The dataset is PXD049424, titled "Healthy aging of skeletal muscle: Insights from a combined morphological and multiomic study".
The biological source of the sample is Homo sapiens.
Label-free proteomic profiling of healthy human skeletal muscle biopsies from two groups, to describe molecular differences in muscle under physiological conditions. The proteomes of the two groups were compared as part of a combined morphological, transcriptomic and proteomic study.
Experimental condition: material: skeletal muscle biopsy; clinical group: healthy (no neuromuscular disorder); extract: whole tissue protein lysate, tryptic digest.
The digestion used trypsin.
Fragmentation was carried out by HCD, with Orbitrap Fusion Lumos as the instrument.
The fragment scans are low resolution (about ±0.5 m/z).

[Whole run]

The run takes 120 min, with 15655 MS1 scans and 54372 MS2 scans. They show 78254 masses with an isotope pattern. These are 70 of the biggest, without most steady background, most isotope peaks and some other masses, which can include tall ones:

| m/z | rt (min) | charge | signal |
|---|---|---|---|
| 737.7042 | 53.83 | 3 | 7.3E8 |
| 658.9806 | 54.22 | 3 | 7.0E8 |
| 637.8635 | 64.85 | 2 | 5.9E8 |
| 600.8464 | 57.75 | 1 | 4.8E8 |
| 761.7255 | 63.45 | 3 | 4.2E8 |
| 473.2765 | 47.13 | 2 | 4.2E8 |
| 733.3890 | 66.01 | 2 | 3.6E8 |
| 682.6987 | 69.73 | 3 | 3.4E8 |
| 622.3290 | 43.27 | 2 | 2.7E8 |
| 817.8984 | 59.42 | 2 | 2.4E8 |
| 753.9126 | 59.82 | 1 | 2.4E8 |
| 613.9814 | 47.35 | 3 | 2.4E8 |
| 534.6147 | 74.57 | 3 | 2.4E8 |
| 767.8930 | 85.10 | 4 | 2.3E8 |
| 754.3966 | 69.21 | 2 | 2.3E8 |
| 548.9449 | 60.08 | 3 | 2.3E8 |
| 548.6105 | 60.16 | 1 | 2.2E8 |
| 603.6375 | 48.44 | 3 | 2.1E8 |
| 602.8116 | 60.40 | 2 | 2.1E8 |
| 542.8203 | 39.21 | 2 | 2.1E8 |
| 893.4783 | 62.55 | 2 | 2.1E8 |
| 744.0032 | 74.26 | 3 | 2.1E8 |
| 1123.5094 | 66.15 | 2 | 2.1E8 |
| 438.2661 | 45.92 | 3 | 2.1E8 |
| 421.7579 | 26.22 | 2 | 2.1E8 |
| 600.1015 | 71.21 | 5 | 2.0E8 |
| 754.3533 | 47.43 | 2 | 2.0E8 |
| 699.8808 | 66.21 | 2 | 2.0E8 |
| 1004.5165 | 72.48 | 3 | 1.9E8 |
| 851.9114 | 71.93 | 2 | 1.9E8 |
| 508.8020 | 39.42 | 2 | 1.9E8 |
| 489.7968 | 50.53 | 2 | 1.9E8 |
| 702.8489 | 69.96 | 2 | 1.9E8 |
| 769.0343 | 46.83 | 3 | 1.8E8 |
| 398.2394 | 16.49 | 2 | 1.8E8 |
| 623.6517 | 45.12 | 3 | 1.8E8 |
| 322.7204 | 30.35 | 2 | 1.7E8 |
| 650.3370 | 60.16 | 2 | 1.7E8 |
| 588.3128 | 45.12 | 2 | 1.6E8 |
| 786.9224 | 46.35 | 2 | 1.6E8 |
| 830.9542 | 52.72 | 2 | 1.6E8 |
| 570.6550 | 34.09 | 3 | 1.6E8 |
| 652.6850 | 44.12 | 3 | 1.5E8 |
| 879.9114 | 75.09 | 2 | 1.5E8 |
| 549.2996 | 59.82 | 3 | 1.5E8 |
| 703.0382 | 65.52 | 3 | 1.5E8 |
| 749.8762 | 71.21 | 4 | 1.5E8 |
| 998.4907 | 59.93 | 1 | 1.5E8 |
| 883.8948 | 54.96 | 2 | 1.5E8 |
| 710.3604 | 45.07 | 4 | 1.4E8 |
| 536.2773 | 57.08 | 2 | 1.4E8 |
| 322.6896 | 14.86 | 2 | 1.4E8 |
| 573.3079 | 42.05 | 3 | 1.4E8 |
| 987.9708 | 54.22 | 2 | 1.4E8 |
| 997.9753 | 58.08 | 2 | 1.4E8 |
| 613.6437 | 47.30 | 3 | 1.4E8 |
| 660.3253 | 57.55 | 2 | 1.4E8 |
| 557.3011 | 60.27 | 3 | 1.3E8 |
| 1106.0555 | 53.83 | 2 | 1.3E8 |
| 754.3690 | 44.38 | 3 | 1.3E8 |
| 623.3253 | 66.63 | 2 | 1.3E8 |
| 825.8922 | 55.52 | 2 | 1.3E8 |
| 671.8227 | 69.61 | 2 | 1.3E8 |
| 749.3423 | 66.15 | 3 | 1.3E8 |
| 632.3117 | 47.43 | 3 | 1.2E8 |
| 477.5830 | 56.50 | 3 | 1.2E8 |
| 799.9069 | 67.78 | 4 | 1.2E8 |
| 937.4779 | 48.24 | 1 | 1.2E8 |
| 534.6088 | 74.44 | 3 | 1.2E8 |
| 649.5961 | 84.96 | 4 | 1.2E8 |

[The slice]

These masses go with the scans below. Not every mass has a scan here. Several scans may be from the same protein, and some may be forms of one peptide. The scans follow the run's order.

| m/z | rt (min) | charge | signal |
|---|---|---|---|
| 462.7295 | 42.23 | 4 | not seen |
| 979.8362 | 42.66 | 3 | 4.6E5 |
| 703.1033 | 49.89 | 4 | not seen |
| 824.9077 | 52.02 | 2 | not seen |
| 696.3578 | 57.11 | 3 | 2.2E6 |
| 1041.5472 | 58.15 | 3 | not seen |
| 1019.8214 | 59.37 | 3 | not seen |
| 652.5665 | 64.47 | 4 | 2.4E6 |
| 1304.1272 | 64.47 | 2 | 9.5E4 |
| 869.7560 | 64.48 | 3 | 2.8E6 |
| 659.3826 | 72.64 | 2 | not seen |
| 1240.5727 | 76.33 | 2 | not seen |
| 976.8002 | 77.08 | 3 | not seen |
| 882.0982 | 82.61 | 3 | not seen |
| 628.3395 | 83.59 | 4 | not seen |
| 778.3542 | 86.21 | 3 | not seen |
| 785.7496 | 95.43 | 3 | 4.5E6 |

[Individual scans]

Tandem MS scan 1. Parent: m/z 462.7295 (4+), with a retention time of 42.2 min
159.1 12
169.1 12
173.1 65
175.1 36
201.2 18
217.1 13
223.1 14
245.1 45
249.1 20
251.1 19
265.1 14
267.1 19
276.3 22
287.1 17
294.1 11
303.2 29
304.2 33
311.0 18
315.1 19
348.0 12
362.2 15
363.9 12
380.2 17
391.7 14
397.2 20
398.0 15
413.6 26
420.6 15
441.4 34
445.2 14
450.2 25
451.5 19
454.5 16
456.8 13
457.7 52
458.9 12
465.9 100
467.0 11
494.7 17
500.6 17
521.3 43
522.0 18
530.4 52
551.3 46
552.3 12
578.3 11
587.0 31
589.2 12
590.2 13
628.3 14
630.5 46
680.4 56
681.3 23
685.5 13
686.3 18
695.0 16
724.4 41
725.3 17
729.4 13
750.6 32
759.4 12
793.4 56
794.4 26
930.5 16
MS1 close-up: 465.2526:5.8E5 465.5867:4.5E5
Top hit: unknown

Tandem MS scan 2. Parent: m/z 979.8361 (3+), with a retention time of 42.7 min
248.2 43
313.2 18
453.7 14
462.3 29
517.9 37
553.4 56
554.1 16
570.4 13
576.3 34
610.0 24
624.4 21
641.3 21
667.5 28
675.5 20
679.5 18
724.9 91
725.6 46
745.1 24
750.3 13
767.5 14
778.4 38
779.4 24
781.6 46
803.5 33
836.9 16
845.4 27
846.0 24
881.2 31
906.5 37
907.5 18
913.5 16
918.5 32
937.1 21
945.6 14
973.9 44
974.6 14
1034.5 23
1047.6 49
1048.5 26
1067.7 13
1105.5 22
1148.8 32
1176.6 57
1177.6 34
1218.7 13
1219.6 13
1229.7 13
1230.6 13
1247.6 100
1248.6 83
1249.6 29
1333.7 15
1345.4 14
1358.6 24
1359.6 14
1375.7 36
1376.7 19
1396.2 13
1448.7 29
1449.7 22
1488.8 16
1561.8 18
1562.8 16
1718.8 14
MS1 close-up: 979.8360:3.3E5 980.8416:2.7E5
Top hit: KALQEAHQQALDDLQAEEDKVNTLTK isolated at M+1
Probability: 0.90
Protein: Myosin-7 (MYH7, P12883)
Ion assignments: y2 (248.2), y4 (462.3), y5 (576.3), y6 (675.5), y7 (803.5), y8 (918.5), y9 (1047.6), y10 (1176.6), y11 (1247.6), y12 (1375.7), y13 (1488.8), y13^2 (745.1), y15 (1718.8), y20^2 (1148.8), y24^3 (913.5), b3 (313.2), b5 (570.4), b6 (641.3), b7 (778.4), b8 (906.5), b8^2 (453.7), b9 (1034.5), b9^2 (517.9), b10 (1105.5), b10^2 (553.4), b11 (1218.7), b11^2 (610.0), b12 (1333.7), b12^2 (667.5), b13 (1448.7), b13^2 (724.9), b14 (1561.8), b14^2 (781.6), b15^2 (845.4), b16^2 (881.2), b17^2 (945.6), b19^2 (1067.7), b24^2 (1345.4), y11-17 (1230.6), y12-17 (1358.6), y11^2 or b6-17 (624.4), b7 13C (779.4), b8 13C (907.5), y9 13C (1048.5), y10 13C (1177.6), y12-17 13C (1359.6), y12 13C (1376.7), b13 13C (1449.7), b14 13C (1562.8)

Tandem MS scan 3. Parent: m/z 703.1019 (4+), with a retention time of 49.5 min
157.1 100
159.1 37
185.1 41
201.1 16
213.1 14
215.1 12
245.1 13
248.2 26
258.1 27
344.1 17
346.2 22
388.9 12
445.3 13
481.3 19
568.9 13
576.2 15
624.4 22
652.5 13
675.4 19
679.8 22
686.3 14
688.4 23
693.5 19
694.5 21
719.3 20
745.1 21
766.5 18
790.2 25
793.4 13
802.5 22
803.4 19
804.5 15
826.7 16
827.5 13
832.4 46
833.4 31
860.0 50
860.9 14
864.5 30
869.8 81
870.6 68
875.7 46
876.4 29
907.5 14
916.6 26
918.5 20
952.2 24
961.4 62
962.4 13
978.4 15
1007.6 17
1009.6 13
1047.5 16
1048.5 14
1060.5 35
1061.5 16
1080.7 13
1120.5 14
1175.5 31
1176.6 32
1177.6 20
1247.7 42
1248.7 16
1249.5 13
Top hit: ALQEAHQ(+0.98)QALDDLQAEEDKVNTLTK
Probability: 0.45
Runners-up: ALQEAHQQ(+0.98)ALDDLQAEEDKVNTLTK (prob. 0.35); ALQ(+0.98)EAHQQALDDLQAEEDKVNTLTK (prob. 0.15)
Protein: Myosin-7 (MYH7, P12883)
Ion assignments (best match): y2 (248.2), y5 (576.2), y6 (675.4), y8 (918.5), y9 (1047.5), y10 (1176.6), y11 (1247.7), y11^2 (624.4), y12^2 (688.4), y13^2 (745.1), y14^2 (802.5), y15^2 (860.0), y16^2 (916.6), y17^2 (952.2), y19^2 (1080.7), y21^3 (790.2), b2 (185.1), b8 (907.5), b9 (978.4), y3-17 (344.1), b9-17 (961.4), b12-18^2 (652.5), a2 (157.1), y4-17 or b8-18^2 (445.3), b9-17 13C (962.4), y10 13C (1177.6), y11 13C (1248.7)

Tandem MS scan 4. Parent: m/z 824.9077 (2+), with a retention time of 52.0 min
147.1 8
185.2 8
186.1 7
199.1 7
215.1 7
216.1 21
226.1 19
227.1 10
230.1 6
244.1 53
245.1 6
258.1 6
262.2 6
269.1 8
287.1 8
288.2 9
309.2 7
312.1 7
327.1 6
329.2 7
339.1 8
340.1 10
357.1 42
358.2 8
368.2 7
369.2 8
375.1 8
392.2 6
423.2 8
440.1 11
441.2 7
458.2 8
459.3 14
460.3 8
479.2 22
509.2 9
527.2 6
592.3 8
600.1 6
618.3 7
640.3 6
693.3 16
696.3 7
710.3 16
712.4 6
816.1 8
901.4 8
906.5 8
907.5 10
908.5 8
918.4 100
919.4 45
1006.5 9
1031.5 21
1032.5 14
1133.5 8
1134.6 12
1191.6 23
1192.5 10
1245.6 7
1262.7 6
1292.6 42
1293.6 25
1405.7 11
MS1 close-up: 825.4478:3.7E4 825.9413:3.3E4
Top hit: NEITC(+57.02)LPQTISNMK
Probability: 0.99
Protein: Leucine-rich repeat-containing protein 39 (LRRC39, Q96DD0)
Ion assignments: y1 (147.1), y3 (392.2), y4 (479.2), y5 (592.3), y6 (693.3), y8 (918.4), y9 (1031.5), y10 (1191.6), y11 (1292.6), y12 (1405.7), b2 (244.1), b3 (357.1), b4 (458.2), b5 (618.3), y3-17 (375.1), y8-17 (901.4), b2-18 (226.1), b3-18 (339.1), b3-17 (340.1), b4-18 (440.1), b5-18 (600.1), a2 (216.1), a3 (329.2), parent-18^2 (816.1), b3 13C (358.2), y8 13C (919.4), y9 13C (1032.5), y10 13C (1192.5), y11 13C (1293.6)

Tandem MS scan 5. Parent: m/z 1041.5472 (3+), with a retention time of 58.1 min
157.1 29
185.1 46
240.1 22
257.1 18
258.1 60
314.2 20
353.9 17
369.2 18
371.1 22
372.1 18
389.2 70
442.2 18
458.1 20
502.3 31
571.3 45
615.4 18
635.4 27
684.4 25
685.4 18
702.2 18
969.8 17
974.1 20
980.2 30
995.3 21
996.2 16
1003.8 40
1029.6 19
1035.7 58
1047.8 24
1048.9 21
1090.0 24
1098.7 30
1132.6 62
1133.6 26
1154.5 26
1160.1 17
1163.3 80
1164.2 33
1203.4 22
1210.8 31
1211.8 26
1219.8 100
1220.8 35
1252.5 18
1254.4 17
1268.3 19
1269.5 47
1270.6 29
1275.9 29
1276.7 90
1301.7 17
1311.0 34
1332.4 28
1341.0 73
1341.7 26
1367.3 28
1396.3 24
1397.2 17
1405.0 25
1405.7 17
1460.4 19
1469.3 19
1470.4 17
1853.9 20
Top hit: LAEQELIETSERVQLLHSQNTSLINQK isolated at M+1
Probability: 0.65
Runners-up: LAEQELIETSERVQ(+0.98)LLHSQNTSLINQK (prob. 0.10)
Protein: Myosin-7 (MYH7, P12883) (or a close relative), if the peptide is right
Ion assignments (best match): y3 (389.2), y4 (502.3), y5 (615.4), y10 (1132.6), y11 (1269.5), y11^2 (635.4), y19^2 (1098.7), y20^2 (1163.3), y21^2 (1219.8), y23^2 (1341.0), y24^2 (1405.0), y25^2 (1469.3), y26^3 (1003.8), b2 (185.1), b3 (314.2), b4 (442.2), b5 (571.3), b6 (684.4), b20^2 (1160.1), b21^2 (1210.8), b22^2 (1254.4), b23^2 (1311.0), b24^2 (1367.3), y2-18 (257.1), y2-17 (258.1), y3-18 (371.1), y25-18^2 (1460.4), b23-18^2 (1301.7), a2 (157.1), y10 13C (1133.6), y11 13C (1270.6)

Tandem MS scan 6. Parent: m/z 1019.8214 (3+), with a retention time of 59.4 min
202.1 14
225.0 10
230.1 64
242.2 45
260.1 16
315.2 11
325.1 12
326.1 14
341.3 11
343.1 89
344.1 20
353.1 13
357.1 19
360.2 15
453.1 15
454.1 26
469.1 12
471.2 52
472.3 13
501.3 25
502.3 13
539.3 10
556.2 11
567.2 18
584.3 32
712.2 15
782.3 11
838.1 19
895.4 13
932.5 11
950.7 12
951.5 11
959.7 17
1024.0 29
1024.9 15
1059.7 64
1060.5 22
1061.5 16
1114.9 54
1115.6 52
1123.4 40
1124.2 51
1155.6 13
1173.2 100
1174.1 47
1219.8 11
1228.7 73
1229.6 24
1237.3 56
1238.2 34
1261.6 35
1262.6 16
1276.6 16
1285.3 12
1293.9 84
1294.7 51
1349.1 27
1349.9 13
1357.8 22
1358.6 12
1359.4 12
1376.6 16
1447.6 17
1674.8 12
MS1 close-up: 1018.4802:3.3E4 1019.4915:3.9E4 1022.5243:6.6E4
Top hit: NDLQLQVQAEQDNLADAEERC(+57.02)DQLIK isolated at M+1
Probability: 0.60
Runners-up: NDLQLQVQ(+0.98)AEQDNLADAEERC(+57.02)DQLIK (prob. 0.15); NDLQLQ(+0.98)VQAEQDNLADAEERC(+57.02)DQLIK (prob. 0.10)
Protein: Myosin-7 (MYH7, P12883)
Ion assignments (best match): y2 (260.1), y4 (501.3), y7 (932.5), y10 (1261.6), y11 (1376.6), y12 (1447.6), y14 (1674.8), y14^2 (838.1), y15^2 (895.4), y16^2 (959.7), y17^2 (1024.0), y18^2 (1059.7), y19^2 (1123.4), y20^2 (1173.2), y20^3 (782.3), y21^2 (1237.3), y22^2 (1293.9), y23^2 (1357.8), b2 (230.1), b3 (343.1), b4 (471.2), b5 (584.3), b6 (712.2), y2-18 (242.2), y11-18 (1358.6), y16-18^2 (950.7), b3-18 (325.1), b3-17 (326.1), b4-18 (453.1), b4-17 (454.1), b5-17 (567.2), a2 (202.1), a3 (315.2), b4 13C (472.3), y10 13C (1262.6), y11-18 13C (1359.4)

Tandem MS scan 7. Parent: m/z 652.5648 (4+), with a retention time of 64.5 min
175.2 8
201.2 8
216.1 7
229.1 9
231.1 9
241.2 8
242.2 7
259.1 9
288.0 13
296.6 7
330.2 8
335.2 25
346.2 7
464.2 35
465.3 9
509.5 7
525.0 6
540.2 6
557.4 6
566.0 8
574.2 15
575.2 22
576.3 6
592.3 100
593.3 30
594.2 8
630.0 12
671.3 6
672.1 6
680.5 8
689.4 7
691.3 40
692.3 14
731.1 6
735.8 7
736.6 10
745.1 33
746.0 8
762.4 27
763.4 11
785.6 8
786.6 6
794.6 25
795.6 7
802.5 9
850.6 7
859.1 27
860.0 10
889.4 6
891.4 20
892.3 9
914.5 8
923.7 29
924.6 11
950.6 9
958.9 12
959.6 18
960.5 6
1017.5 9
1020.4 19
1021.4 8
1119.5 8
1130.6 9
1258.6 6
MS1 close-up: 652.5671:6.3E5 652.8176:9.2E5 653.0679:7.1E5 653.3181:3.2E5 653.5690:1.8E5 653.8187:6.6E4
Top hit: KKMDADLSQLQTEVEEAVQEC(+57.02)R
Probability: 0.99
Protein: Myosin-7 (MYH7, P12883)
Ion assignments: y1 (175.2), y2 (335.2), y3 (464.2), y4 (592.3), y4^2 (296.6), y5 (691.3), y5^2 (346.2), y6 (762.4), y7 (891.4), y8 (1020.4), y9 (1119.5), b6 (689.4), b7 (802.5), b8 (889.4), b9^2 (509.5), b10 (1130.6), b10^2 (566.0), b11 (1258.6), b11^2 (630.0), b12^2 (680.5), b13^2 (745.1), b14^2 (794.6), b15^2 (859.1), b16^2 (923.7), b17^2 (958.9), y4-17 (575.2), b5-17 (557.4), b13-18^2 (735.8), b14-18^2 (785.6), b16-18^2 (914.5), a2 (229.1), b5 or y4-18 (574.2), b9 or y17^2 (1017.5), y3 13C (465.3), y4-17 13C (576.3), y4 13C (593.3), y5 13C (692.3), y6 13C (763.4), y7 13C (892.3), y8 13C (1021.4)

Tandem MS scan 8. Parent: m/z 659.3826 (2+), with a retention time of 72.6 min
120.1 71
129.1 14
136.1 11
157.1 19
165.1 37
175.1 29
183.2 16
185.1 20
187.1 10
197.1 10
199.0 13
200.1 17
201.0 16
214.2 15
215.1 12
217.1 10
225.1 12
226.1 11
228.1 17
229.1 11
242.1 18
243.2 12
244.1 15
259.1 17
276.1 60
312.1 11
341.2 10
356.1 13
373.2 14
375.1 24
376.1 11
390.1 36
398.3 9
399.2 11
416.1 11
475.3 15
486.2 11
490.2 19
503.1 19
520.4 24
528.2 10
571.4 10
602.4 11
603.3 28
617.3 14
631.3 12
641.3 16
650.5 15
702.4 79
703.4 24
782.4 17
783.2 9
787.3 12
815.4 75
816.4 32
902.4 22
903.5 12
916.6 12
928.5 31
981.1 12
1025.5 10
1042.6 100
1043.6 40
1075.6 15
Top hit: FQNLIVLDLSR
Probability: 0.99
Protein: Leucine-rich repeat-containing protein 39 (LRRC39, Q96DD0)
Ion assignments: y1 (175.1), y3 (375.1), y4 (490.2), y5 (603.3), y6 (702.4), y7 (815.4), y8 (928.5), y9 (1042.6), b2 (276.1), b3 (390.1), b4 (503.1), y1-18 (157.1), y2-18 (244.1), y9-17 (1025.5), b2-17 (259.1), b3-17 (373.2), b4-17 (486.2), a4 (475.3), parent-18^2 (650.5), y6 13C (703.4), y7 13C (816.4), y9 13C (1043.6)

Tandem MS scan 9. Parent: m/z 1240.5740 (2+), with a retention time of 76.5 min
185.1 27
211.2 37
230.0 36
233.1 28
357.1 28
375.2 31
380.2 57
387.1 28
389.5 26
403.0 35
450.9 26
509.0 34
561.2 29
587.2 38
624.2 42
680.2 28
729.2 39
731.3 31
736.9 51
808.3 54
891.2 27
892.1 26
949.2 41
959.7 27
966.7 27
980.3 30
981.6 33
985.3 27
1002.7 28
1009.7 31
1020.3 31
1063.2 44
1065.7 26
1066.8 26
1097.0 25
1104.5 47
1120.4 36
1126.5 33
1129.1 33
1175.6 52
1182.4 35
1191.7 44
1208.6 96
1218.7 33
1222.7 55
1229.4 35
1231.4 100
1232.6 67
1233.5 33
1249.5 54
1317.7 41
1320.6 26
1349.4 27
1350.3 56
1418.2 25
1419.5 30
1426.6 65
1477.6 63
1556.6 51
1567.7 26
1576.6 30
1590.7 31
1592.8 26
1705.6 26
Top hit: KMDADLSQLQTEVEEAVQEC(+57.02)R isolated at M+1
Probability: 0.65
Protein: Myosin-7 (MYH7, P12883), if the peptide is right
Ion assignments: y7 (891.2), y8 (1020.3), y11 (1349.4), y12 (1477.6), y13 (1590.7), b3 (375.2), b5 (561.2), b9 (1002.7), b3-18 (357.1), b9-17 (985.3), parent-18^2 (1231.4)

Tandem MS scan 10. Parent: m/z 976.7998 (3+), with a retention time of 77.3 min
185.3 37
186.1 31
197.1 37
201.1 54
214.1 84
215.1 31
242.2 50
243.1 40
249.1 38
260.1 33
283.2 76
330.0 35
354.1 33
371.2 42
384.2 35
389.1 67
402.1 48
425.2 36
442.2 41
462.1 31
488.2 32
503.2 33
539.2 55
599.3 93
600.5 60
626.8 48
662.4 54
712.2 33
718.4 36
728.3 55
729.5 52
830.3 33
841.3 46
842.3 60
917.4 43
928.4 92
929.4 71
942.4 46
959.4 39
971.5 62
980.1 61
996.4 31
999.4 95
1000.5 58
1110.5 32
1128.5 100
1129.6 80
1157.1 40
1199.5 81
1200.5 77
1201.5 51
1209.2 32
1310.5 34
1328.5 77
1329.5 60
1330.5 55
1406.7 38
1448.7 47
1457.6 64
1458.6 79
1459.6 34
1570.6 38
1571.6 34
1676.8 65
Top hit: QLEAEKMELQSALEEAEASLEHEEGK
Probability: 0.99
Protein: Myosin-7 (MYH7, P12883)
Ion assignments: y4 (462.1), y5 (599.3), y6 (728.3), y7 (841.3), y8 (928.4), y9 (999.4), y10 (1128.5), y11 (1199.5), y12 (1328.5), y13 (1457.6), y14 (1570.6), b2 (242.2), b3 (371.2), b4 (442.2), b7 (830.3), b8 (959.4), a2 (214.1), y9 13C (1000.5), y10 13C (1129.6), y12 13C (1329.5), y14 13C (1571.6)

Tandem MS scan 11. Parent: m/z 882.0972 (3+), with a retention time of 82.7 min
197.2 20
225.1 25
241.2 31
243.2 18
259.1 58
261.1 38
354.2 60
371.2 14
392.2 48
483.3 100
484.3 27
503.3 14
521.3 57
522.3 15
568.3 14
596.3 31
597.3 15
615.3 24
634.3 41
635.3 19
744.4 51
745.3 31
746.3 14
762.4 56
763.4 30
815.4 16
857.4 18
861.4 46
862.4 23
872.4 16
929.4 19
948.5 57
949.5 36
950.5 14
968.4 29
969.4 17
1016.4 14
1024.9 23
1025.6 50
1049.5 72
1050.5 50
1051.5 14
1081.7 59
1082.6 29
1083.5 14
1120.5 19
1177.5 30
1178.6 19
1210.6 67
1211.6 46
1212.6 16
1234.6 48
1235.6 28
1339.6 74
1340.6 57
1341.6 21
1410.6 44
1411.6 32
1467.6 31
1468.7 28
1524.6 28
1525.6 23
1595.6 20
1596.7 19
Top hit: ELEEISERLE(-18.01)EAGGATSVQIEMNK
Probability: 0.20
Runners-up: ELE(-18.01)EISERLEEAGGATSVQIEMNK (prob. 0.15); ELEEISE(-18.01)RLEEAGGATSVQIEMNK (prob. 0.15); ELEEISERLEE(-18.01)AGGATSVQIEMNK (prob. 0.10)
Protein: Myosin-7 (MYH7, P12883) (or a close relative), if the peptide is right
Ion assignments (best match): y2 (261.1), y3 (392.2), y4 (521.3), y5 (634.3), y6 (762.4), y7 (861.4), y8 (948.5), y9 (1049.5), y10 (1120.5), y11 (1177.5), y12 (1234.6), y19^2 (1016.4), b2 (243.2), b10 (1210.6), b11 (1339.6), b12 (1410.6), b13 (1467.6), b14 (1524.6), b15 (1595.6), y4-18 (503.3), y6-18 (744.4), b2-18 (225.1), b3-18 (354.2), b8-18 (968.4), y4 13C (522.3), y5 13C (635.3), y6-18 13C (745.3), y6 13C (763.4), y7 13C (862.4), y8 13C (949.5), b8-18 13C (969.4), y9 13C (1050.5), y11 13C (1178.6), b10 13C (1211.6), y12 13C (1235.6), b11 13C (1340.6), b12 13C (1411.6), b13 13C (1468.7), b14 13C (1525.6), b15 13C (1596.7)

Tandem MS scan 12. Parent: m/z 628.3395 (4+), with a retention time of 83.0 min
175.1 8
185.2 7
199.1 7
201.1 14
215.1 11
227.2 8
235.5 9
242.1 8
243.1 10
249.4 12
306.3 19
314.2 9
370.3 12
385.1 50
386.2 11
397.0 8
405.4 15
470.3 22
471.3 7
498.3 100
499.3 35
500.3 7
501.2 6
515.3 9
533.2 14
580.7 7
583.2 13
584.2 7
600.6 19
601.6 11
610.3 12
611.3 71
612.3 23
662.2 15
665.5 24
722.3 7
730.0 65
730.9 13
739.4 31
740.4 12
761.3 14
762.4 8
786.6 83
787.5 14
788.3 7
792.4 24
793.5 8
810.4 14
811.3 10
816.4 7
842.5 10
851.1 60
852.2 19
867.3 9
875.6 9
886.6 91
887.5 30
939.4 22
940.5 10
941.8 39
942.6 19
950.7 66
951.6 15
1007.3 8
Top hit: RNNLLQAELEELRAVVEQTER
Probability: 0.99
Protein: Myosin-7 (MYH7, P12883) (or a close relative)
Ion assignments: y1 (175.1), y4 (533.2), y5 (662.2), y6 (761.3), y11^2 (665.5), y12^2 (730.0), y13^2 (786.6), y14^2 (851.1), y15^2 (886.6), y16^2 (950.7), y17^2 (1007.3), b3 (385.1), b4 (498.3), b5 (611.3), b5^2 (306.3), b6 (739.4), b6^2 (370.3), b7 (810.4), b8 (939.4), b15^2 (875.6), y4-18 (515.3), b6-17 (722.3), b7-18 (792.4), a2 (243.1), b8^2 or a4 (470.3), b3 13C (386.2), b4 13C (499.3), b5 13C (612.3), b6 13C (740.4), y6 13C (762.4), b7-18 13C (793.5), b8 13C (940.5)

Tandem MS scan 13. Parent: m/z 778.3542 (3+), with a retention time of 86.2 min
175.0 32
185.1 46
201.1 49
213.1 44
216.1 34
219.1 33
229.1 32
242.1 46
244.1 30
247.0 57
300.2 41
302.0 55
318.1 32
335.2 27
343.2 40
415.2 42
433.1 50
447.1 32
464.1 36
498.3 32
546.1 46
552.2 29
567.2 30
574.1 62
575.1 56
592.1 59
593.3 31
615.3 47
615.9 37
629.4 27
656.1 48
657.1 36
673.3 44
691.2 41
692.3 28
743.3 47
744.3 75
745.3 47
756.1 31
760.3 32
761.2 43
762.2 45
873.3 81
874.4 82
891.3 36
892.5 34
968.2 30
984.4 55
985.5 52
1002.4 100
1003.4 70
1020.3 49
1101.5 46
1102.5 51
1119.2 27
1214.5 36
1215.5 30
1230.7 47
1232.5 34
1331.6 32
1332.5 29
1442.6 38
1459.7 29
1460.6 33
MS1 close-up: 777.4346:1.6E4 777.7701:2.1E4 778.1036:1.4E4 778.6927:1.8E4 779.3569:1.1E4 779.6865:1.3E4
Top hit: MDADLSQLQTEVE(-18.01)EAVQEC(+57.02)R
Probability: 0.45
Runners-up: MDADLSQLQTEVEE(-18.01)AVQEC(+57.02)R (prob. 0.30); MDADLSQLQTE(-18.01)VEEAVQEC(+57.02)R (prob. 0.05)
Protein: Myosin-7 (MYH7, P12883)
Ion assignments (best match): y1 (175.0), y2 (335.2), y3 (464.1), y4 (592.1), y5 (691.2), y6 (762.2), y7 (891.3), y10^2 (615.9), y12 (1459.7), b2 (247.0), b3 (318.1), b4 (433.1), b5 (546.1), b7 (761.2), b8 (874.4), b10^2 (552.2), b11 (1232.5), b13 (1442.6), b7-18 (743.3), a2 (219.1), b9-18 or y8-18 (984.4), y8 or b9 (1002.4), y9 or y19^2 (1101.5), y11 or b12 (1331.6), y4 13C (593.3), y12 13C (1460.6)

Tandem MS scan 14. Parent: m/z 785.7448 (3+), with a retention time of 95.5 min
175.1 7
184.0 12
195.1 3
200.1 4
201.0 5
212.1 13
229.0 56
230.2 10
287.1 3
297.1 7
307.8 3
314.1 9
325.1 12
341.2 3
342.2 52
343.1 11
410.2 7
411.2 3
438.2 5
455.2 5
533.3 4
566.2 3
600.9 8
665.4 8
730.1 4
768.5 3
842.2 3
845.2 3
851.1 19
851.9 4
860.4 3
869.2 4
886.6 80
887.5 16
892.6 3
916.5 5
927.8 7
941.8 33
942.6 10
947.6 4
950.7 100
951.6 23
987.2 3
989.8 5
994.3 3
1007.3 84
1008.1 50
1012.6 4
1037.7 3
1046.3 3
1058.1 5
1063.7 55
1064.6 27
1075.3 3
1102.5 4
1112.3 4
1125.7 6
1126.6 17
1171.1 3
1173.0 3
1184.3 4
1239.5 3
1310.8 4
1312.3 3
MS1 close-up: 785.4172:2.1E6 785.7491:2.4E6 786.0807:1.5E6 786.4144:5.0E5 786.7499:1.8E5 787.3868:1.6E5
Top hit: NNLLQAELEELRAVVEQTER isolated at M+1
Probability: 0.50
Runners-up: NNLLQ(+0.98)AELEELRAVVEQTER (prob. 0.40)
Protein: Myosin-7 (MYH7, P12883) (or a close relative)
Ion assignments (best match): y1 (175.1), y4 (533.3), y7 (860.4), y10^2 (600.9), y11^2 (665.4), y12^2 (730.1), y14^2 (851.1), y15^2 (886.6), y16^2 (950.7), y17^2 (1007.3), y18^2 (1063.7), b2 (229.0), b3 (342.2), b4 (455.2), b2-17 (212.1), b3-17 (325.1), b5-17 (566.2), a3 (314.1), a10 (1126.6)

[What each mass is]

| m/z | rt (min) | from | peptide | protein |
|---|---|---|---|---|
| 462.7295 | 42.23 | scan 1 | unknown | - |
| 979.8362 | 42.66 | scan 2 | KALQEAHQQALDDLQAEEDKVNTLTK isolated at M+1 | MYH7 |
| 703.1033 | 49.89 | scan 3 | ALQEAHQ(+0.98)QALDDLQAEEDKVNTLTK (site uncertain) | MYH7 |
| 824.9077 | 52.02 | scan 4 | NEITC(+57.02)LPQTISNMK | LRRC39 |
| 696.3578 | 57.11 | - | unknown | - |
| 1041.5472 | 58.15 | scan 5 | LAEQELIETSERVQLLHSQNTSLINQK isolated at M+1 (uncertain) | MYH7 (or a close relative), if the peptide is right |
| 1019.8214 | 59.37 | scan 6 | NDLQLQVQAEQDNLADAEERC(+57.02)DQLIK isolated at M+1 (modification uncertain) | MYH7 |
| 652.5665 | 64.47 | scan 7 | KKMDADLSQLQTEVEEAVQEC(+57.02)R | MYH7 |
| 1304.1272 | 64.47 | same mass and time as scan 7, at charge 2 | KKMDADLSQLQTEVEEAVQEC(+57.02)R | MYH7 |
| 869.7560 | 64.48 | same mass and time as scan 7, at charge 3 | KKMDADLSQLQTEVEEAVQEC(+57.02)R | MYH7 |
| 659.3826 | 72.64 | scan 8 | FQNLIVLDLSR | LRRC39 |
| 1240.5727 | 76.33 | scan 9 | KMDADLSQLQTEVEEAVQEC(+57.02)R isolated at M+1 (uncertain) | MYH7, if the peptide is right |
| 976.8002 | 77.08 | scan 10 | QLEAEKMELQSALEEAEASLEHEEGK | MYH7 |
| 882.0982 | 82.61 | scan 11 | ELEEISERLE(-18.01)EAGGATSVQIEMNK (only a guess) | MYH7 (or a close relative), if the peptide is right |
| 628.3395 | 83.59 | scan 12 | RNNLLQAELEELRAVVEQTER | MYH7 (or a close relative) |
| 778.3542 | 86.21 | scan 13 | MDADLSQLQTEVE(-18.01)EAVQEC(+57.02)R (site uncertain) | MYH7 |
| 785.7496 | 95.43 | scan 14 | NNLLQAELEELRAVVEQTER isolated at M+1 (uncertain) | MYH7 (or a close relative) |

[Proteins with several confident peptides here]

- Scans 2, 3, 6, 7, 10, 12, 13 and 14: 8 peptides of Myosin-7 (MYH7, P12883). These scans cover residues 885-910, 997-1022, 1532-1557, 1677-1697 and 1728-1749 of its 1935 residues. 2 of the peptides could also come from a close relative. Scans 5, 9 and 11 may belong here too.
- Scans 4 and 8: 2 peptides of Leucine-rich repeat-containing protein 39 (LRRC39, Q96DD0). These scans cover residues 105-115 and 232-245 of its 335 residues.